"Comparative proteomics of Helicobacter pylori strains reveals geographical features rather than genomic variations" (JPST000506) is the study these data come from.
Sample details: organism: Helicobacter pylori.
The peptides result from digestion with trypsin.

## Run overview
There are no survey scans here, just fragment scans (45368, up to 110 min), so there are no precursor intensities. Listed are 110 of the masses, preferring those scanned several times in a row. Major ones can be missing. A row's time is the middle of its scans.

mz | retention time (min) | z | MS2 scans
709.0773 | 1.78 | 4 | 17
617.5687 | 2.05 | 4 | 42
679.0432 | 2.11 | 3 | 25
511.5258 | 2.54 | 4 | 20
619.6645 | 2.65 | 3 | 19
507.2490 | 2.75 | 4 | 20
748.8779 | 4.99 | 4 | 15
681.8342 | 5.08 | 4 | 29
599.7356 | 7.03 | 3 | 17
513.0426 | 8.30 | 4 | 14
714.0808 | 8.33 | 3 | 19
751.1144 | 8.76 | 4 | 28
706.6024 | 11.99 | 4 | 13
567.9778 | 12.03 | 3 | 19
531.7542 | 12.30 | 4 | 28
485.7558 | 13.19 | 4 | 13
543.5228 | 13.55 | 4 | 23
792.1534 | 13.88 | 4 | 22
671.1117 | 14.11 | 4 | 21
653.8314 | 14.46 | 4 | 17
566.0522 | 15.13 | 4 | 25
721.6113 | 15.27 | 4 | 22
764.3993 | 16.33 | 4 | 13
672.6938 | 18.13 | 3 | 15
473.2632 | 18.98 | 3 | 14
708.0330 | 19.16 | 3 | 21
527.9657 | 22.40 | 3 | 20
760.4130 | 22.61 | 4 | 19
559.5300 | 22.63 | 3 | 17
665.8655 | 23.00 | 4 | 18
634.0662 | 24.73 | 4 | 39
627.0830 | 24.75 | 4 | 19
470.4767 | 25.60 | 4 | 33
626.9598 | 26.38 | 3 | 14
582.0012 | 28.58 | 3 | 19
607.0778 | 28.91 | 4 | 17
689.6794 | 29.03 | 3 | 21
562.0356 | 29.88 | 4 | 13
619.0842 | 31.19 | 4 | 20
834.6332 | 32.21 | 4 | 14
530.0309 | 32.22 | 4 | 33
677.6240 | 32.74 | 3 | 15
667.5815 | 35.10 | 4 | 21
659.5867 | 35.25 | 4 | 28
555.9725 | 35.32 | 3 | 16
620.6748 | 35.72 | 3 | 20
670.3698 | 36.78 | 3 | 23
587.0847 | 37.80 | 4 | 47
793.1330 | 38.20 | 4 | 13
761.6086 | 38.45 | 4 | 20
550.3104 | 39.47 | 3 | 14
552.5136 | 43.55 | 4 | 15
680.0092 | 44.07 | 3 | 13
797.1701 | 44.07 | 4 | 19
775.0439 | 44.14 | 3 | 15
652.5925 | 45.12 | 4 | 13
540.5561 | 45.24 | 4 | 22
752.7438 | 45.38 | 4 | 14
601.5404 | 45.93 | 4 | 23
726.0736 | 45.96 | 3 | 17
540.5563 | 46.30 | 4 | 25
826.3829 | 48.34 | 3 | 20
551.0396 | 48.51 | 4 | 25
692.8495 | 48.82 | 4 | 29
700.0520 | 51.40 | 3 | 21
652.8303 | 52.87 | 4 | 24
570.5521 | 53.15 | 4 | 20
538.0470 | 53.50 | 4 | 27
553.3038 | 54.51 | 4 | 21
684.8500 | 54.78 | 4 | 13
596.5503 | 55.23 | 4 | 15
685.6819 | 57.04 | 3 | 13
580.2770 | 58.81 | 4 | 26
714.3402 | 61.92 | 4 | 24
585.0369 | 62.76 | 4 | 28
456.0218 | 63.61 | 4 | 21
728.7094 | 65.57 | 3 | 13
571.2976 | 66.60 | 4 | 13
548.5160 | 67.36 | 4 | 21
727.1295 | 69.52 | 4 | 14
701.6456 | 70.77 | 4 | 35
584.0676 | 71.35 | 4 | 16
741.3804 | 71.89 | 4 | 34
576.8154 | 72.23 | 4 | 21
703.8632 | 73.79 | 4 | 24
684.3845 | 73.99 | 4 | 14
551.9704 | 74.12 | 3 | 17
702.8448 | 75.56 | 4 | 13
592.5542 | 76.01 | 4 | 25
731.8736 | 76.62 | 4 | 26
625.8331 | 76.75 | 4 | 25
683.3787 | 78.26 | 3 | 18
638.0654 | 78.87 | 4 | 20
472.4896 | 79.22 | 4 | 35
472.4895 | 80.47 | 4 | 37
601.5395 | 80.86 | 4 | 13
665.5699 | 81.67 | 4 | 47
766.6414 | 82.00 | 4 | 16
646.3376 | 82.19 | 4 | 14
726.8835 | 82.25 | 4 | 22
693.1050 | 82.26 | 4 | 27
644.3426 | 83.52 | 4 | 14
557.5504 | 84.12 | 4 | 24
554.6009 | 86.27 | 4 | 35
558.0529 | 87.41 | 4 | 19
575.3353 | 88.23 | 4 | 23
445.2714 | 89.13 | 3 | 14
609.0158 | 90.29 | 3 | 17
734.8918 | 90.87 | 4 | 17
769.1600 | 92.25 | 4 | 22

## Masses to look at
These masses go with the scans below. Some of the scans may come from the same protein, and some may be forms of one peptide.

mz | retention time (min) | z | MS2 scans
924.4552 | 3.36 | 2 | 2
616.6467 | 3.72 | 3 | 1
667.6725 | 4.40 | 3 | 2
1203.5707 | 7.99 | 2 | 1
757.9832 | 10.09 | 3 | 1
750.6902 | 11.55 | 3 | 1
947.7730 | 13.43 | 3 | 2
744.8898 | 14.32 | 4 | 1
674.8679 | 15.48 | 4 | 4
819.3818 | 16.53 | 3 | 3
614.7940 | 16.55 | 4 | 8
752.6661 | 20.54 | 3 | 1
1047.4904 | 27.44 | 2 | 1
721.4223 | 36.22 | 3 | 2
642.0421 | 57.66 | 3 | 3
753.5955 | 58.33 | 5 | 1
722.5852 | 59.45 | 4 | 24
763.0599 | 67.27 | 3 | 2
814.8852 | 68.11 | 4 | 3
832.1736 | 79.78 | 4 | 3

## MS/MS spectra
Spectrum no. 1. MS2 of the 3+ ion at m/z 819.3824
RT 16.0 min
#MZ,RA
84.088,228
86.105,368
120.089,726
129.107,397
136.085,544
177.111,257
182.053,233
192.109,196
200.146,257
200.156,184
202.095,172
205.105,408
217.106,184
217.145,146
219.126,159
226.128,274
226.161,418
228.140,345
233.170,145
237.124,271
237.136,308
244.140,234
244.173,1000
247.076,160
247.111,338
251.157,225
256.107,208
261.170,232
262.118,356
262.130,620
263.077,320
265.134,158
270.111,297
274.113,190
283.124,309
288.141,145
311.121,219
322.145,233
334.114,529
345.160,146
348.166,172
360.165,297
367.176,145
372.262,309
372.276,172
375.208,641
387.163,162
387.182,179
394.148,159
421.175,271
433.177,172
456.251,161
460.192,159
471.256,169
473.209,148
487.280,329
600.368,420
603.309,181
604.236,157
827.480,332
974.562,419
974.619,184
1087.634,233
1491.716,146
Ion assignments: 244.140 = y4(2+); 244.173 = y2; 262.118 = internal GFG; 270.111 = b3-64; 334.114 = b3; 372.262 = y3; 421.175 = internal FGTD; 487.280 = y4; 600.368 = y5; 827.480 = y7; 974.562 = y8; 1087.634 = y9
Possible sequences:
- ADM[Oxidation]YTYGFGTDMLFNIIDKPK, highly likely
- ADMYTYGFGTDM[Oxidation]LFNIIDKPK, less likely

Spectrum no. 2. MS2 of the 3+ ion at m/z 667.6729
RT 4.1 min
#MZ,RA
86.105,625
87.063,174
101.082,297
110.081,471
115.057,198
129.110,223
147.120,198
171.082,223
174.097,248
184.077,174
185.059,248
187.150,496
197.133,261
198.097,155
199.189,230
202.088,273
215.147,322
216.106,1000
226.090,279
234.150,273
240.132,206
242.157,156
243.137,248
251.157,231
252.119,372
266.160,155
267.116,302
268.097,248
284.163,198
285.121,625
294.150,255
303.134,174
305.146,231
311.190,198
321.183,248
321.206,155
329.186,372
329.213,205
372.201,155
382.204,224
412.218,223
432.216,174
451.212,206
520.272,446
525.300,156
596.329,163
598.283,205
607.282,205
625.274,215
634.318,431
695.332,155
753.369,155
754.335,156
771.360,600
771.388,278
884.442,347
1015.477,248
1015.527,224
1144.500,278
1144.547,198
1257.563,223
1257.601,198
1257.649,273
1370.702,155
Ion assignments: 147.120 = y1; 184.077 = b2-18; 185.059 = b2-17; 202.088 = b2; 234.150 = y2; 252.119 = y5-17(2+); 285.121 = b3-18; 303.134 = b3; 321.183 = y3; 329.186 = internal LSQ; 432.216 = y4-17; 451.212 = internal HNAQ; 520.272 = y5; 634.318 = y6; 753.369 = y7-18; 754.335 = y7-17; 771.388 = y7; 884.442 = y8; 1015.477 = y9; 1144.547 = y10; 1257.649 = y11; 1370.702 = y12
Possible sequences:
- NSTLSQIIEMIHNAQSSK, almost certain

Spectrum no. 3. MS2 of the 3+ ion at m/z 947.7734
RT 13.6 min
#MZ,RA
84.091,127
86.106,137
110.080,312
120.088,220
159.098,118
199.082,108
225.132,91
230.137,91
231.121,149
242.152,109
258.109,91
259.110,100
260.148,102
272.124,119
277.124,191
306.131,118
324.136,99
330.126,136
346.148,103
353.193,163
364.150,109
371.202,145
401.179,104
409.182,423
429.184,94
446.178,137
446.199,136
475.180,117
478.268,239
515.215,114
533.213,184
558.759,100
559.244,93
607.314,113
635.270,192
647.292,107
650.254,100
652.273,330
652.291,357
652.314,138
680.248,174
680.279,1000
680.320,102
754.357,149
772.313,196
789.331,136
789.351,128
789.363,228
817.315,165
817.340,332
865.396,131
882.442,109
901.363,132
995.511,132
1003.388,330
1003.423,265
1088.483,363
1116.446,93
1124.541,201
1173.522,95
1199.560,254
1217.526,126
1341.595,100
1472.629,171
Ion assignments: 231.121 = y4-17(2+); 242.152 = internal IQ; 258.109 = b4-18(2+); 364.150 = internal ESF; 409.182 = b6(2+); 446.178 = b3; 478.268 = y4; 515.215 = b4-18; 533.213 = b4; 558.759 = b9(2+); 607.314 = y5; 652.291 = a5; 680.279 = b5; 754.357 = y6; 789.351 = a6; 817.340 = b6; 865.396 = y7-17; 882.442 = y7; 995.511 = y8; 1003.388 = b8; 1088.483 = a9; 1116.446 = b9; 1124.541 = y9; 1173.522 = b19-18(2+); 1199.560 = b10-18; 1217.526 = b10; 1472.629 = b12-18
Possible sequences:
- RC[Carbamidomethyl]ESFHEGLTWSQVEIQFESMIK, almost certain

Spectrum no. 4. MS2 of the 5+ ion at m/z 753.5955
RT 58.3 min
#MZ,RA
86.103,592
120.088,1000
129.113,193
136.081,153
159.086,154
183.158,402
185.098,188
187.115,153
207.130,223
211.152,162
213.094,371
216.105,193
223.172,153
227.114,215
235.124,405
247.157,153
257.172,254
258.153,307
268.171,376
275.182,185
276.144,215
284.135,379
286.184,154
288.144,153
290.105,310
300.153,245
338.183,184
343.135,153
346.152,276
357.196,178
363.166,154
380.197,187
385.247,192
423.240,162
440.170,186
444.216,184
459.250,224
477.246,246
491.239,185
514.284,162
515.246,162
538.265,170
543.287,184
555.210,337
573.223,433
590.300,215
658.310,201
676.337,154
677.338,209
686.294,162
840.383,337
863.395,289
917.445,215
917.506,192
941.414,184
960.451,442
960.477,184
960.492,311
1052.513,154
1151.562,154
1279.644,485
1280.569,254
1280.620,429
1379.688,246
Ion assignments: 187.115 = b2; 258.153 = y2-17; 268.171 = b3-18; 275.182 = y2; 286.184 = b3; 385.247 = b4; 514.284 = b5-18; 590.300 = y5; 677.338 = y6; 863.395 = y8; 960.451 = y9; 1280.620 = b23-18(2+)
Possible sequences:
- VSVVFQSFGFVPIETPHLEYAETLLPDASSDIQK, about even

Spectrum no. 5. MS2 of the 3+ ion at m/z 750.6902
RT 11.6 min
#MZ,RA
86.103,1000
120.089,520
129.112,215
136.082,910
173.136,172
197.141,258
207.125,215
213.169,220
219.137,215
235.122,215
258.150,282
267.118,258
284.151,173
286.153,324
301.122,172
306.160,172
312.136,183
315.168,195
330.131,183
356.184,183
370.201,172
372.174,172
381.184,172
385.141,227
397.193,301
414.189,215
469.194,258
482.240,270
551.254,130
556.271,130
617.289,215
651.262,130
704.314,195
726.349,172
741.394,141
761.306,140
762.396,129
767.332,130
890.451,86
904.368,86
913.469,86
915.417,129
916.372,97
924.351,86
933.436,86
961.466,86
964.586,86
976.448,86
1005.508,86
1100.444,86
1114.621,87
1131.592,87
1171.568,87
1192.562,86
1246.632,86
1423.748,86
Ion assignments: none made
Possible sequences: unidentified

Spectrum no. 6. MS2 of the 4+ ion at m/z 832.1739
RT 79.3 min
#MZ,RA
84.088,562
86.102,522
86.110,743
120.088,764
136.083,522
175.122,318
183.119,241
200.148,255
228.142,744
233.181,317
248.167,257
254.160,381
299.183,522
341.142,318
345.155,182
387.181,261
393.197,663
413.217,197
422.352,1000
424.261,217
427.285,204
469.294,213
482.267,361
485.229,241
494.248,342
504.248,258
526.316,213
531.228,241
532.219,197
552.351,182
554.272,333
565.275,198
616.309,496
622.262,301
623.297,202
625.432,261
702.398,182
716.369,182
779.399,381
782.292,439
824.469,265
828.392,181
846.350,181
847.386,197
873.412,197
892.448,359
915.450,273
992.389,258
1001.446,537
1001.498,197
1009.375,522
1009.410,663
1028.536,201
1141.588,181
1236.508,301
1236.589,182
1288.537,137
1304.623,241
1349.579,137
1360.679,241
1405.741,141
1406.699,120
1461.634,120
Ion assignments: none made
Possible sequences: no reliable match
Some peaks fit a peptide that may have been co-isolated: INAIGGLNALKPDGAFYLFINIGGLC[Carbamidomethyl]GGDSMR (4+), giving 175.122 = y1; 393.197 = y3; 622.262 = y6; 782.292 = y7; 824.469 = b9; 1009.410 = y10

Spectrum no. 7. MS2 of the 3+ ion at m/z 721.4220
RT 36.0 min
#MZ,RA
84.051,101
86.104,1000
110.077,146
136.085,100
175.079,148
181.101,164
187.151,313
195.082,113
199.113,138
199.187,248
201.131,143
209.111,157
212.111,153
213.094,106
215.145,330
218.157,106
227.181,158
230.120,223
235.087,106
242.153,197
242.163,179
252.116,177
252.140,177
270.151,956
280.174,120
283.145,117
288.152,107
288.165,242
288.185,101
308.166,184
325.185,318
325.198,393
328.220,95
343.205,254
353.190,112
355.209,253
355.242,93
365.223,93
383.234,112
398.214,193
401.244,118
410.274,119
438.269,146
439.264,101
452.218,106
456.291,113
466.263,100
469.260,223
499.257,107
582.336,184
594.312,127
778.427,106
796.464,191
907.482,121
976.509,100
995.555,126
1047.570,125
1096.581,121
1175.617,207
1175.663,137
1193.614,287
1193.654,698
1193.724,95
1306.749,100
Ion assignments: 201.131 = y2-17; 218.157 = y2; 270.151 = b3-18; 288.152 = b3; 328.220 = internal TLL; 355.209 = y3; 383.234 = b4-18; 401.244 = b4; 452.218 = y4-17; 469.260 = y4; 499.257 = internal PTAQT; 582.336 = y5; 778.427 = y7-18; 796.464 = y7; 907.482 = y8-17; 995.555 = y9; 1096.581 = y10; 1175.663 = y11-18; 1193.654 = y11; 1306.749 = y12
Possible sequences:
- SSLILQTLLPTAQTLLNHAK, almost certain

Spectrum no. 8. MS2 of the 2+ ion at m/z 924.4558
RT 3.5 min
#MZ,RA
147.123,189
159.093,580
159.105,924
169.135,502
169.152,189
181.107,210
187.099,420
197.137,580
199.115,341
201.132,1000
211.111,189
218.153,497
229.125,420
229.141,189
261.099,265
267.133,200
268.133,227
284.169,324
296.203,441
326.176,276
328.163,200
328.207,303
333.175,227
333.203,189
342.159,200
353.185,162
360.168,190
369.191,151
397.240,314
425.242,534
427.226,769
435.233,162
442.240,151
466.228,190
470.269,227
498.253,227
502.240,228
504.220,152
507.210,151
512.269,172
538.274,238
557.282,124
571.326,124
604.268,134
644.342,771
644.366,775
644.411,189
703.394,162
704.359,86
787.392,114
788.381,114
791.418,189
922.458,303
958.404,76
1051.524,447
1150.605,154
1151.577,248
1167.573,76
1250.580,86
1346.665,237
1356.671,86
Ion assignments: 159.093 = imm. W; 201.132 = a2; 211.111 = b2-18; 218.153 = y2; 229.125 = b2; 296.203 = internal PVV; 333.175 = y3; 425.242 = internal PVVE; 427.226 = internal PTID; 498.253 = internal PTIDA; 502.240 = b4; 644.366 = y6; 791.418 = y7; 922.458 = y8; 1051.524 = y9; 1150.605 = y10; 1346.665 = y12
Possible sequences:
- EVWSPVVEMFPTIDAK, almost certain

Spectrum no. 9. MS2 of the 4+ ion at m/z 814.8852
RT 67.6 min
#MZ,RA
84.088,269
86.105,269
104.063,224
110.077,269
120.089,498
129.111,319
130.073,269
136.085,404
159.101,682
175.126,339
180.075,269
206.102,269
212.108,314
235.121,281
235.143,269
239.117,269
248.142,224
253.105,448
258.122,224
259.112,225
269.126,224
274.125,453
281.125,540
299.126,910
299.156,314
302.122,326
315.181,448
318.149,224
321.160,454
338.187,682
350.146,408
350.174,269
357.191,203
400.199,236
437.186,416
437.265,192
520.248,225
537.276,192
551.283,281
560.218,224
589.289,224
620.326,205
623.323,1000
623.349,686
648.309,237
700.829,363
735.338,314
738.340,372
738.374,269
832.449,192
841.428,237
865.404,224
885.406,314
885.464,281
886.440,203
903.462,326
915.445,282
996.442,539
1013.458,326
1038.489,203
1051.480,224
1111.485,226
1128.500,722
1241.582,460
Ion assignments: 129.111 = imm. R; 281.125 = internal SPN-18; 299.126 = internal SPN; 321.160 = y2-17; 338.187 = y2; 350.146 = internal PHD; 437.265 = y3; 520.248 = internal PHDIG; 623.323 = y4; 648.309 = internal PHDIGQ; 700.829 = b13(2+); 738.340 = y5; 841.428 = b16-17(2+); 865.404 = b8; 885.406 = y6; 915.445 = b17(2+); 996.442 = y7-17; 1013.458 = y7; 1051.480 = b10; 1111.485 = y8-17; 1128.500 = y8; 1241.582 = y9
Possible sequences:
- KSPNSFGFVSPHDIGQMWIDQFDWVYR, highly likely

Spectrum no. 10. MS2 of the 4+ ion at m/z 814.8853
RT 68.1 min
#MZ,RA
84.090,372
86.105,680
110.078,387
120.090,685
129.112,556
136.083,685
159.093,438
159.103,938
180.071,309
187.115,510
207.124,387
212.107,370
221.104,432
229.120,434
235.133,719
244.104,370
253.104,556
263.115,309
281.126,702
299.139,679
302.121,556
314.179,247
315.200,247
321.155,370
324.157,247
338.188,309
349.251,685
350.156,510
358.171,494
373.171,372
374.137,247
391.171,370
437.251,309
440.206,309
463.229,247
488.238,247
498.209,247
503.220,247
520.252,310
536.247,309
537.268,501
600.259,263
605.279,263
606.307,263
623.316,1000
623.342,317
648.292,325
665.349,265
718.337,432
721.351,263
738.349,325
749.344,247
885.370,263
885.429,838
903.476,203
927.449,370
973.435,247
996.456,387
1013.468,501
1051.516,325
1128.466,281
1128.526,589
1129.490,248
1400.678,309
Same precursor as scan 9. The peaks in common include that scan's y2, y5 and y7.
Ion assignments: 129.112 = imm. R; 159.093 = imm. W; 281.126 = internal SPN-18; 299.139 = internal SPN; 321.155 = y2-17; 338.188 = y2; 437.251 = y3; 463.229 = internal PHDI; 503.220 = internal PNSFG; 520.252 = internal PHDIG; 606.307 = y4-17; 623.342 = y4; 718.337 = b7; 721.351 = y5-17; 738.349 = y5; 885.429 = y6; 996.456 = y7-17; 1013.468 = y7; 1051.516 = b10; 1128.526 = y8; 1400.678 = b13
Possible sequences:
- KSPNSFGFVSPHDIGQMWIDQFDWVYR, highly likely

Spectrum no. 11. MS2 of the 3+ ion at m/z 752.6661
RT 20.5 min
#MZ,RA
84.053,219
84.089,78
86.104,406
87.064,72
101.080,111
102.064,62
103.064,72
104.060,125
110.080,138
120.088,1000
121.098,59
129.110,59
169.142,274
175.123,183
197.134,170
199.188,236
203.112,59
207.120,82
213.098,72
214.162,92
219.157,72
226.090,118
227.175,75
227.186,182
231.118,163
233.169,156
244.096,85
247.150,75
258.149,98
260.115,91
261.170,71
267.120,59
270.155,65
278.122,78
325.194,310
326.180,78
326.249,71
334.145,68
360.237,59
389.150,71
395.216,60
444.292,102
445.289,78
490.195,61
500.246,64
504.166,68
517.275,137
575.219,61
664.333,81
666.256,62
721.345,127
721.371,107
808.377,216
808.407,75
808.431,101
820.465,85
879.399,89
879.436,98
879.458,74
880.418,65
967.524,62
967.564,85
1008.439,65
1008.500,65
Ion assignments: 175.123 = y1; 260.115 = b2; 389.150 = b3; 500.246 = y4-17; 517.275 = y4; 664.333 = y5; 666.256 = b5; 721.371 = y6; 808.407 = y7; 879.436 = y8; 1008.500 = y9
Possible sequences:
- MQENYDAFFTEASGFLNDR isolated at M+1, more likely than not
- MEENYDAFFTEASGFLNDR, less likely

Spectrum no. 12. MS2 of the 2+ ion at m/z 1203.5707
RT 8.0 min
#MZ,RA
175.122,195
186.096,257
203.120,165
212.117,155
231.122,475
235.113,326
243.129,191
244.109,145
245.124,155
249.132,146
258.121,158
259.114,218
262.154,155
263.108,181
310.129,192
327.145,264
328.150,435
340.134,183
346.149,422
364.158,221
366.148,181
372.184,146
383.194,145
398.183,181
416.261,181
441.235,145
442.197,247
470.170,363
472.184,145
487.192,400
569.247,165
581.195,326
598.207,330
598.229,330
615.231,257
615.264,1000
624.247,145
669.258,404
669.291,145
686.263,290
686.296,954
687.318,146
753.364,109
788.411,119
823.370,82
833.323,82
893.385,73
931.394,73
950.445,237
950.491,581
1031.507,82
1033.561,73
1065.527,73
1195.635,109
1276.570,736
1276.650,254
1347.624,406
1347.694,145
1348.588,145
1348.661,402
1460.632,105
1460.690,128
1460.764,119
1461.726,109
Ion assignments: 175.122 = y1; 231.122 = a2; 259.114 = b2; 416.261 = y3; 470.170 = b4-17; 487.192 = b4; 598.229 = b5-17; 615.264 = b5; 669.258 = b6-17; 686.296 = b6; 950.491 = y7; 1065.527 = y8; 1276.650 = y10; 1347.624 = y11; 1460.764 = y12
Possible sequences:
- [Gln->pyro-Glu]-QFNNQAFLIAPNDELYEQIR, about even
- [Gln->pyro-Glu]-QFNNQAFLIAPNDEIYEQIR, about even

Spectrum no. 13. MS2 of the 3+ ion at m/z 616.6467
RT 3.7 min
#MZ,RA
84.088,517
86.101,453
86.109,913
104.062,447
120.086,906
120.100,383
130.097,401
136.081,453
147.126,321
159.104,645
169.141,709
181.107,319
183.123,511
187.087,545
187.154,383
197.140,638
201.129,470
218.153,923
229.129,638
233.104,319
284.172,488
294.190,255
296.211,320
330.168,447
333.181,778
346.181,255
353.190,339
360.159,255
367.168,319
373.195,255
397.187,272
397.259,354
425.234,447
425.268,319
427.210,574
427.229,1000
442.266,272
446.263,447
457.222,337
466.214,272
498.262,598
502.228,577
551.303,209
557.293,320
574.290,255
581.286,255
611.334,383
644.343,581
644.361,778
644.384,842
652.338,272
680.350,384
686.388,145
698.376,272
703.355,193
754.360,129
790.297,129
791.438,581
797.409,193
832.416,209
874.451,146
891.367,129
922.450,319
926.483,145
Same neutral mass as scan 8, in a different charge state and at about the same time. The peaks in common include that scan's b2, b4, y2, y3, y6 and y8.
Ion assignments: 201.129 = a2; 218.153 = y2; 229.129 = b2; 330.168 = internal TID; 333.181 = y3; 346.181 = internal FPT; 360.159 = internal VEM; 373.195 = internal VWS; 397.187 = b3-18; 427.229 = internal PTID; 446.263 = y4; 498.262 = internal PTIDA; 502.228 = b4; 581.286 = b5-18; 644.361 = y6; 680.350 = b6-18; 698.376 = b6; 703.355 = internal PVVEMF; 791.438 = y7; 797.409 = b7; 922.450 = y8; 926.483 = b8
Possible sequences:
- EVWSPVVEMFPTIDAK, almost certain

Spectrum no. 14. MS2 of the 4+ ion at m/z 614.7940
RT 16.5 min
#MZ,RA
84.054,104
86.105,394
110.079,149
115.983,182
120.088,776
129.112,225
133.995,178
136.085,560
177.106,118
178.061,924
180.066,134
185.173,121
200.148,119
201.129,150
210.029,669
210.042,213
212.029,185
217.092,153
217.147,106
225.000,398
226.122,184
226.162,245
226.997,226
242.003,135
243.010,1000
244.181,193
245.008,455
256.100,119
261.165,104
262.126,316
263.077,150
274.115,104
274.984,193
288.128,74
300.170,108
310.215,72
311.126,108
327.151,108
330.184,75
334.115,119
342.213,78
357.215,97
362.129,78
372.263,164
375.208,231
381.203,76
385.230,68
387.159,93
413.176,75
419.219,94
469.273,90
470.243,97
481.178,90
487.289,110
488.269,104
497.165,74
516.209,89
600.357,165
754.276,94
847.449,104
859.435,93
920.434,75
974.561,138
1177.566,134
Same neutral mass as scan 1, in a different charge state. Recurring here: scan 1's b3, y3, y4, y5 and y8.
Ion assignments: 334.115 = b3; 372.263 = y3; 469.273 = y4-18; 470.243 = y4-17; 487.289 = y4; 497.165 = b4; 600.357 = y5; 974.561 = y8
Possible sequences:
- ADM[Oxidation]YTYGFGTDMLFNIIDKPK, about even
- ADMYTYGFGTDM[Oxidation]LFNIIDKPK, less likely

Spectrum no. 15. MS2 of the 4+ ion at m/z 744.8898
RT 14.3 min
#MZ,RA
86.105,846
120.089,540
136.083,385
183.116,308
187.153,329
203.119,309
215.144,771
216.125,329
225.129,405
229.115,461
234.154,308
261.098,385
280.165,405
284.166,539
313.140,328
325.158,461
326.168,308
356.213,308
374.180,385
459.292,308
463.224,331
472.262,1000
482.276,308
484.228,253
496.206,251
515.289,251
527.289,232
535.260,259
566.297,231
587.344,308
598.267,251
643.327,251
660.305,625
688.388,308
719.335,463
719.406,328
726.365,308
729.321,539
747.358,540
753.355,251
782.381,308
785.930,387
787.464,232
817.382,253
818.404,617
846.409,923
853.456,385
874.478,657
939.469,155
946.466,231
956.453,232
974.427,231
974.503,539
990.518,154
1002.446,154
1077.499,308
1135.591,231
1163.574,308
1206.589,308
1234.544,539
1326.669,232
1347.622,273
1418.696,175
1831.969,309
Ion assignments: 374.180 = b7(2+); 459.292 = y4; 472.262 = b4; 587.344 = y5; 660.305 = b6; 688.388 = y6; 729.321 = b7-18; 747.358 = b7; 787.464 = y7; 818.404 = a8; 846.409 = b8; 874.478 = y8; 946.466 = a9; 956.453 = b9-18; 974.503 = b9; 1234.544 = b11; 1347.622 = b12
Possible sequences:
- IRSDMGSVQMELVTTINNISVTQVNVK, highly likely

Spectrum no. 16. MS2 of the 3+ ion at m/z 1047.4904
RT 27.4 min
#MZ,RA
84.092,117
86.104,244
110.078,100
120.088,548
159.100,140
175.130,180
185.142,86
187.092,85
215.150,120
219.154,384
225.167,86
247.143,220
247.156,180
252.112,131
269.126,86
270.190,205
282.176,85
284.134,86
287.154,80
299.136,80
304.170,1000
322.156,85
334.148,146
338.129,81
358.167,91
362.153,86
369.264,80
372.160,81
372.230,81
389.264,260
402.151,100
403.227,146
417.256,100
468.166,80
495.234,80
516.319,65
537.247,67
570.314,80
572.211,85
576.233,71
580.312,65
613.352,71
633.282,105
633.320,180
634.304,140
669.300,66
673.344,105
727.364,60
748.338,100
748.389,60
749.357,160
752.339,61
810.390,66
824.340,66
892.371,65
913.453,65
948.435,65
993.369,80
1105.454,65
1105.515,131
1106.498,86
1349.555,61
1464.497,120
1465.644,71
Ion assignments: none made
Possible sequences: none found

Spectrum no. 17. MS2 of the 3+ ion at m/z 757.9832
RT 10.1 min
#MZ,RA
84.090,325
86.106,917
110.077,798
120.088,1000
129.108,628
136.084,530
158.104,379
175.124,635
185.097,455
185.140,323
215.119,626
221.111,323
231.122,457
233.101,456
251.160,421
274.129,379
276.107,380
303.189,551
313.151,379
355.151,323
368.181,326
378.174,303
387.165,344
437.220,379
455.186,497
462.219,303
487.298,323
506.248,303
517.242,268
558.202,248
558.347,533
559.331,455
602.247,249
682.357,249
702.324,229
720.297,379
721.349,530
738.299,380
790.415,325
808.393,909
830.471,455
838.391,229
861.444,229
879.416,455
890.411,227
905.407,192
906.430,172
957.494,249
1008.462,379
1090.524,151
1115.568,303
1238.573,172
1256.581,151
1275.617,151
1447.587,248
Ion assignments: 175.124 = y1; 387.165 = y3-17; 702.324 = y12(2+); 721.349 = y6; 808.393 = y7; 861.444 = y8-18; 879.416 = y8; 1008.462 = y9; 1238.573 = y11-18; 1256.581 = y11
Possible sequences:
- M[Oxidation]EENYDAFFTEASGFLNDR, highly likely

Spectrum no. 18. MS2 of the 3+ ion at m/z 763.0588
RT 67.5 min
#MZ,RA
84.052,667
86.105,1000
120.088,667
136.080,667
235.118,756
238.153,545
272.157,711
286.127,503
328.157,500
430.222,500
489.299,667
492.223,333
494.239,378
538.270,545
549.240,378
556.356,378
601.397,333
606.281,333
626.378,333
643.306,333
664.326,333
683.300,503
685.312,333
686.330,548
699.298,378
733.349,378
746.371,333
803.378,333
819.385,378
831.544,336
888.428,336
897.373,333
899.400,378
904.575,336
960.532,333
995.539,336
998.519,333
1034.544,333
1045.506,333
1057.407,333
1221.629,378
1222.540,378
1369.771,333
Ion assignments: none made
Possible sequences: no peptide assigned

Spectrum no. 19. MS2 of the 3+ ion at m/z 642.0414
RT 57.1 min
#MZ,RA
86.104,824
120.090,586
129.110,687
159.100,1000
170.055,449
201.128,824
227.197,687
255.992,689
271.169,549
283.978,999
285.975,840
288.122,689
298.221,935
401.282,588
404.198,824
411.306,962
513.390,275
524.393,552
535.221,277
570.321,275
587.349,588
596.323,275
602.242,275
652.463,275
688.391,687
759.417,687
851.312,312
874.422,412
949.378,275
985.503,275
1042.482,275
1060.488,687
Ion assignments: 129.110 = imm. R; 271.169 = y2-17; 298.221 = b3; 401.282 = y3; 411.306 = b4; 524.393 = b5; 570.321 = y5-17; 587.349 = y5; 688.391 = y6; 759.417 = y7; 874.422 = y8; 985.503 = y9-18; 1042.482 = y10-18; 1060.488 = y10
Possible sequences:
- IAILLIQVGEDATGEILR, highly likely

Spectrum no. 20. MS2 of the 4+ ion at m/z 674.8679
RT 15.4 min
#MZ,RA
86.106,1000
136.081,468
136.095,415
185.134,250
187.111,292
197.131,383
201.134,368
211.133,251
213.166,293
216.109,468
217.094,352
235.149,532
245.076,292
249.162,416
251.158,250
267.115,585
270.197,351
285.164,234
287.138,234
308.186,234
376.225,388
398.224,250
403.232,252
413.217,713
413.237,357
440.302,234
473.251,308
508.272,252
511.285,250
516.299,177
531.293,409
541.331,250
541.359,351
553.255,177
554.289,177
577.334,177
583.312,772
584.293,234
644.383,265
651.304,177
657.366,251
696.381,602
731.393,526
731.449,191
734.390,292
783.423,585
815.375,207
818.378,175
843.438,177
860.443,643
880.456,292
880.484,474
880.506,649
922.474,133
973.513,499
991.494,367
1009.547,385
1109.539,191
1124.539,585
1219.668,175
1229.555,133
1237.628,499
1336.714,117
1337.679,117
Ion assignments: 185.134 = b2; 287.138 = internal ASQ; 376.225 = internal VLY; 413.217 = y3; 508.272 = y4-18; 554.289 = y10-17(2+); 583.312 = y5; 657.366 = b7; 696.381 = y6; 783.423 = y7; 880.484 = y8; 991.494 = y9-18; 1009.547 = y9; 1124.539 = y10; 1219.668 = y11-18; 1237.628 = y11; 1336.714 = y12
Possible sequences:
- IASQIGSGLTGVLYVLDEPSIGLHEK, highly likely

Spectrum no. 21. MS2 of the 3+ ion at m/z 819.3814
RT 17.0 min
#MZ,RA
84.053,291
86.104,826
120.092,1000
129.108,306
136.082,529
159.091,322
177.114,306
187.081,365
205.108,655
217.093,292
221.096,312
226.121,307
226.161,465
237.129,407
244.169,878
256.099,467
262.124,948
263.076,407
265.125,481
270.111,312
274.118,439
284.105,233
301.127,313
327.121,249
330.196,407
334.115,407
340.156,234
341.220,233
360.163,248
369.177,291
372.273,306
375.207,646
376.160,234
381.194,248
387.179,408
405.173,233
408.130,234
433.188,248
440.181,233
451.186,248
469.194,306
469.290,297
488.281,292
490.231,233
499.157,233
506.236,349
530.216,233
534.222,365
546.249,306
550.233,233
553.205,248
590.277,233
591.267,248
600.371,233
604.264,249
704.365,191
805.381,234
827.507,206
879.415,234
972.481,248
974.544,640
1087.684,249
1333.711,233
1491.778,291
Same precursor as scan 1. The peaks in common include scan 1's b3, y2, y5 and y8.
Ion assignments: 187.081 = b2; 226.161 = y2-18; 244.169 = y2; 270.111 = b3-64; 334.115 = b3; 372.273 = y3; 469.290 = y4-18; 534.222 = b5-64; 600.371 = y5; 827.507 = y7; 974.544 = y8; 1087.684 = y9; 1333.711 = y11; 1491.778 = y13
Possible sequences:
- ADM[Oxidation]YTYGFGTDMLFNIIDKPK, highly likely

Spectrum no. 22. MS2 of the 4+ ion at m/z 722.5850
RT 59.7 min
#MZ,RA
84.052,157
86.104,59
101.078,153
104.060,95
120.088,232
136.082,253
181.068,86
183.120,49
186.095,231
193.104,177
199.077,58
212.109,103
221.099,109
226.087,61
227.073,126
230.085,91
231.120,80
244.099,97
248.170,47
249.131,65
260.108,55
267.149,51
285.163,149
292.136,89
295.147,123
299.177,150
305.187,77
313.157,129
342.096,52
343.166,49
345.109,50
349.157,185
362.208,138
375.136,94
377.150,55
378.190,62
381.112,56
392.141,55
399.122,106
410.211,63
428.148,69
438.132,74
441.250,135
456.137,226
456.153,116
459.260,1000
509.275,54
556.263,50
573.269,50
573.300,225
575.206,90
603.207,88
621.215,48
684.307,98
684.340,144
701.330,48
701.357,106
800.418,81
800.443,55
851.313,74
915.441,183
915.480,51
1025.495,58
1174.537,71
Ion assignments: none made
Possible sequences: unknown

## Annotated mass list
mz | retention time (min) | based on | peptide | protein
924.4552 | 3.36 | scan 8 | EVWSPVVEMFPTIDAK | Flagellar motor switch protein FliM (A0A1A9HC06)
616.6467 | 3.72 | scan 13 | EVWSPVVEMFPTIDAK | Flagellar motor switch protein FliM (A0A1A9HC06)
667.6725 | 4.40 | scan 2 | NSTLSQIIEMIHNAQSSK | Copper-transporting ATPase (A0A496H7J1)
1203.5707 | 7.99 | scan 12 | [Gln->pyro-Glu]-QFNNQAFLIAPNDELYEQIR (I or L uncertain) | pgbA
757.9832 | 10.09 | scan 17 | M[Oxidation]EENYDAFFTEASGFLNDR | a variant or close relative of D-lactate dehydrogenase (cytochrome) (A0A4Y4XJH9)
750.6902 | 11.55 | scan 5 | no label | -
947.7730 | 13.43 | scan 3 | RC[Carbamidomethyl]ESFHEGLTWSQVEIQFESMIK | Polyisoprenoid-binding protein (A0A0L0QDQ7)
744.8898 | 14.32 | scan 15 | IRSDMGSVQMELVTTINNISVTQVNVK | flaB
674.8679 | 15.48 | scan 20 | IASQIGSGLTGVLYVLDEPSIGLHEK | uvrA
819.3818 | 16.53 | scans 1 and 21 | ADM[Oxidation]YTYGFGTDMLFNIIDKPK | Outer membrane protein (A0AB36KDL6)
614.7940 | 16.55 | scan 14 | ADM[Oxidation]YTYGFGTDMLFNIIDKPK (site uncertain) | Outer membrane protein (A0AB36KDL6)
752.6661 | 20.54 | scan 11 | MQENYDAFFTEASGFLNDR isolated at M+1 (uncertain) | a variant or close relative of D-lactate dehydrogenase (cytochrome) (A0A4Y4XJH9), if the peptide is right
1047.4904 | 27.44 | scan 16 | no label | -
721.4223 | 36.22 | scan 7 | SSLILQTLLPTAQTLLNHAK | uvrA
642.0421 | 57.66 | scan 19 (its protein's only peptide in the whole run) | IAILLIQVGEDATGEILR | a variant or close relative of fliG (rests on one peptide)
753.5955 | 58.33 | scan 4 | VSVVFQSFGFVPIETPHLEYAETLLPDASSDIQK (uncertain) | hisS (or a close relative), if the peptide is right
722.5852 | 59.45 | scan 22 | no label | -
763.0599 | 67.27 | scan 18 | no label | -
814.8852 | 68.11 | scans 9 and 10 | KSPNSFGFVSPHDIGQMWIDQFDWVYR | pgdA
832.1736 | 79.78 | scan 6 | no label | -

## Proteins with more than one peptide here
- Scans 7 and 20: 2 peptides of UvrABC system protein A (uvrA, P56474). These scans cover residues 490-515 and 638-657 of its 935 residues.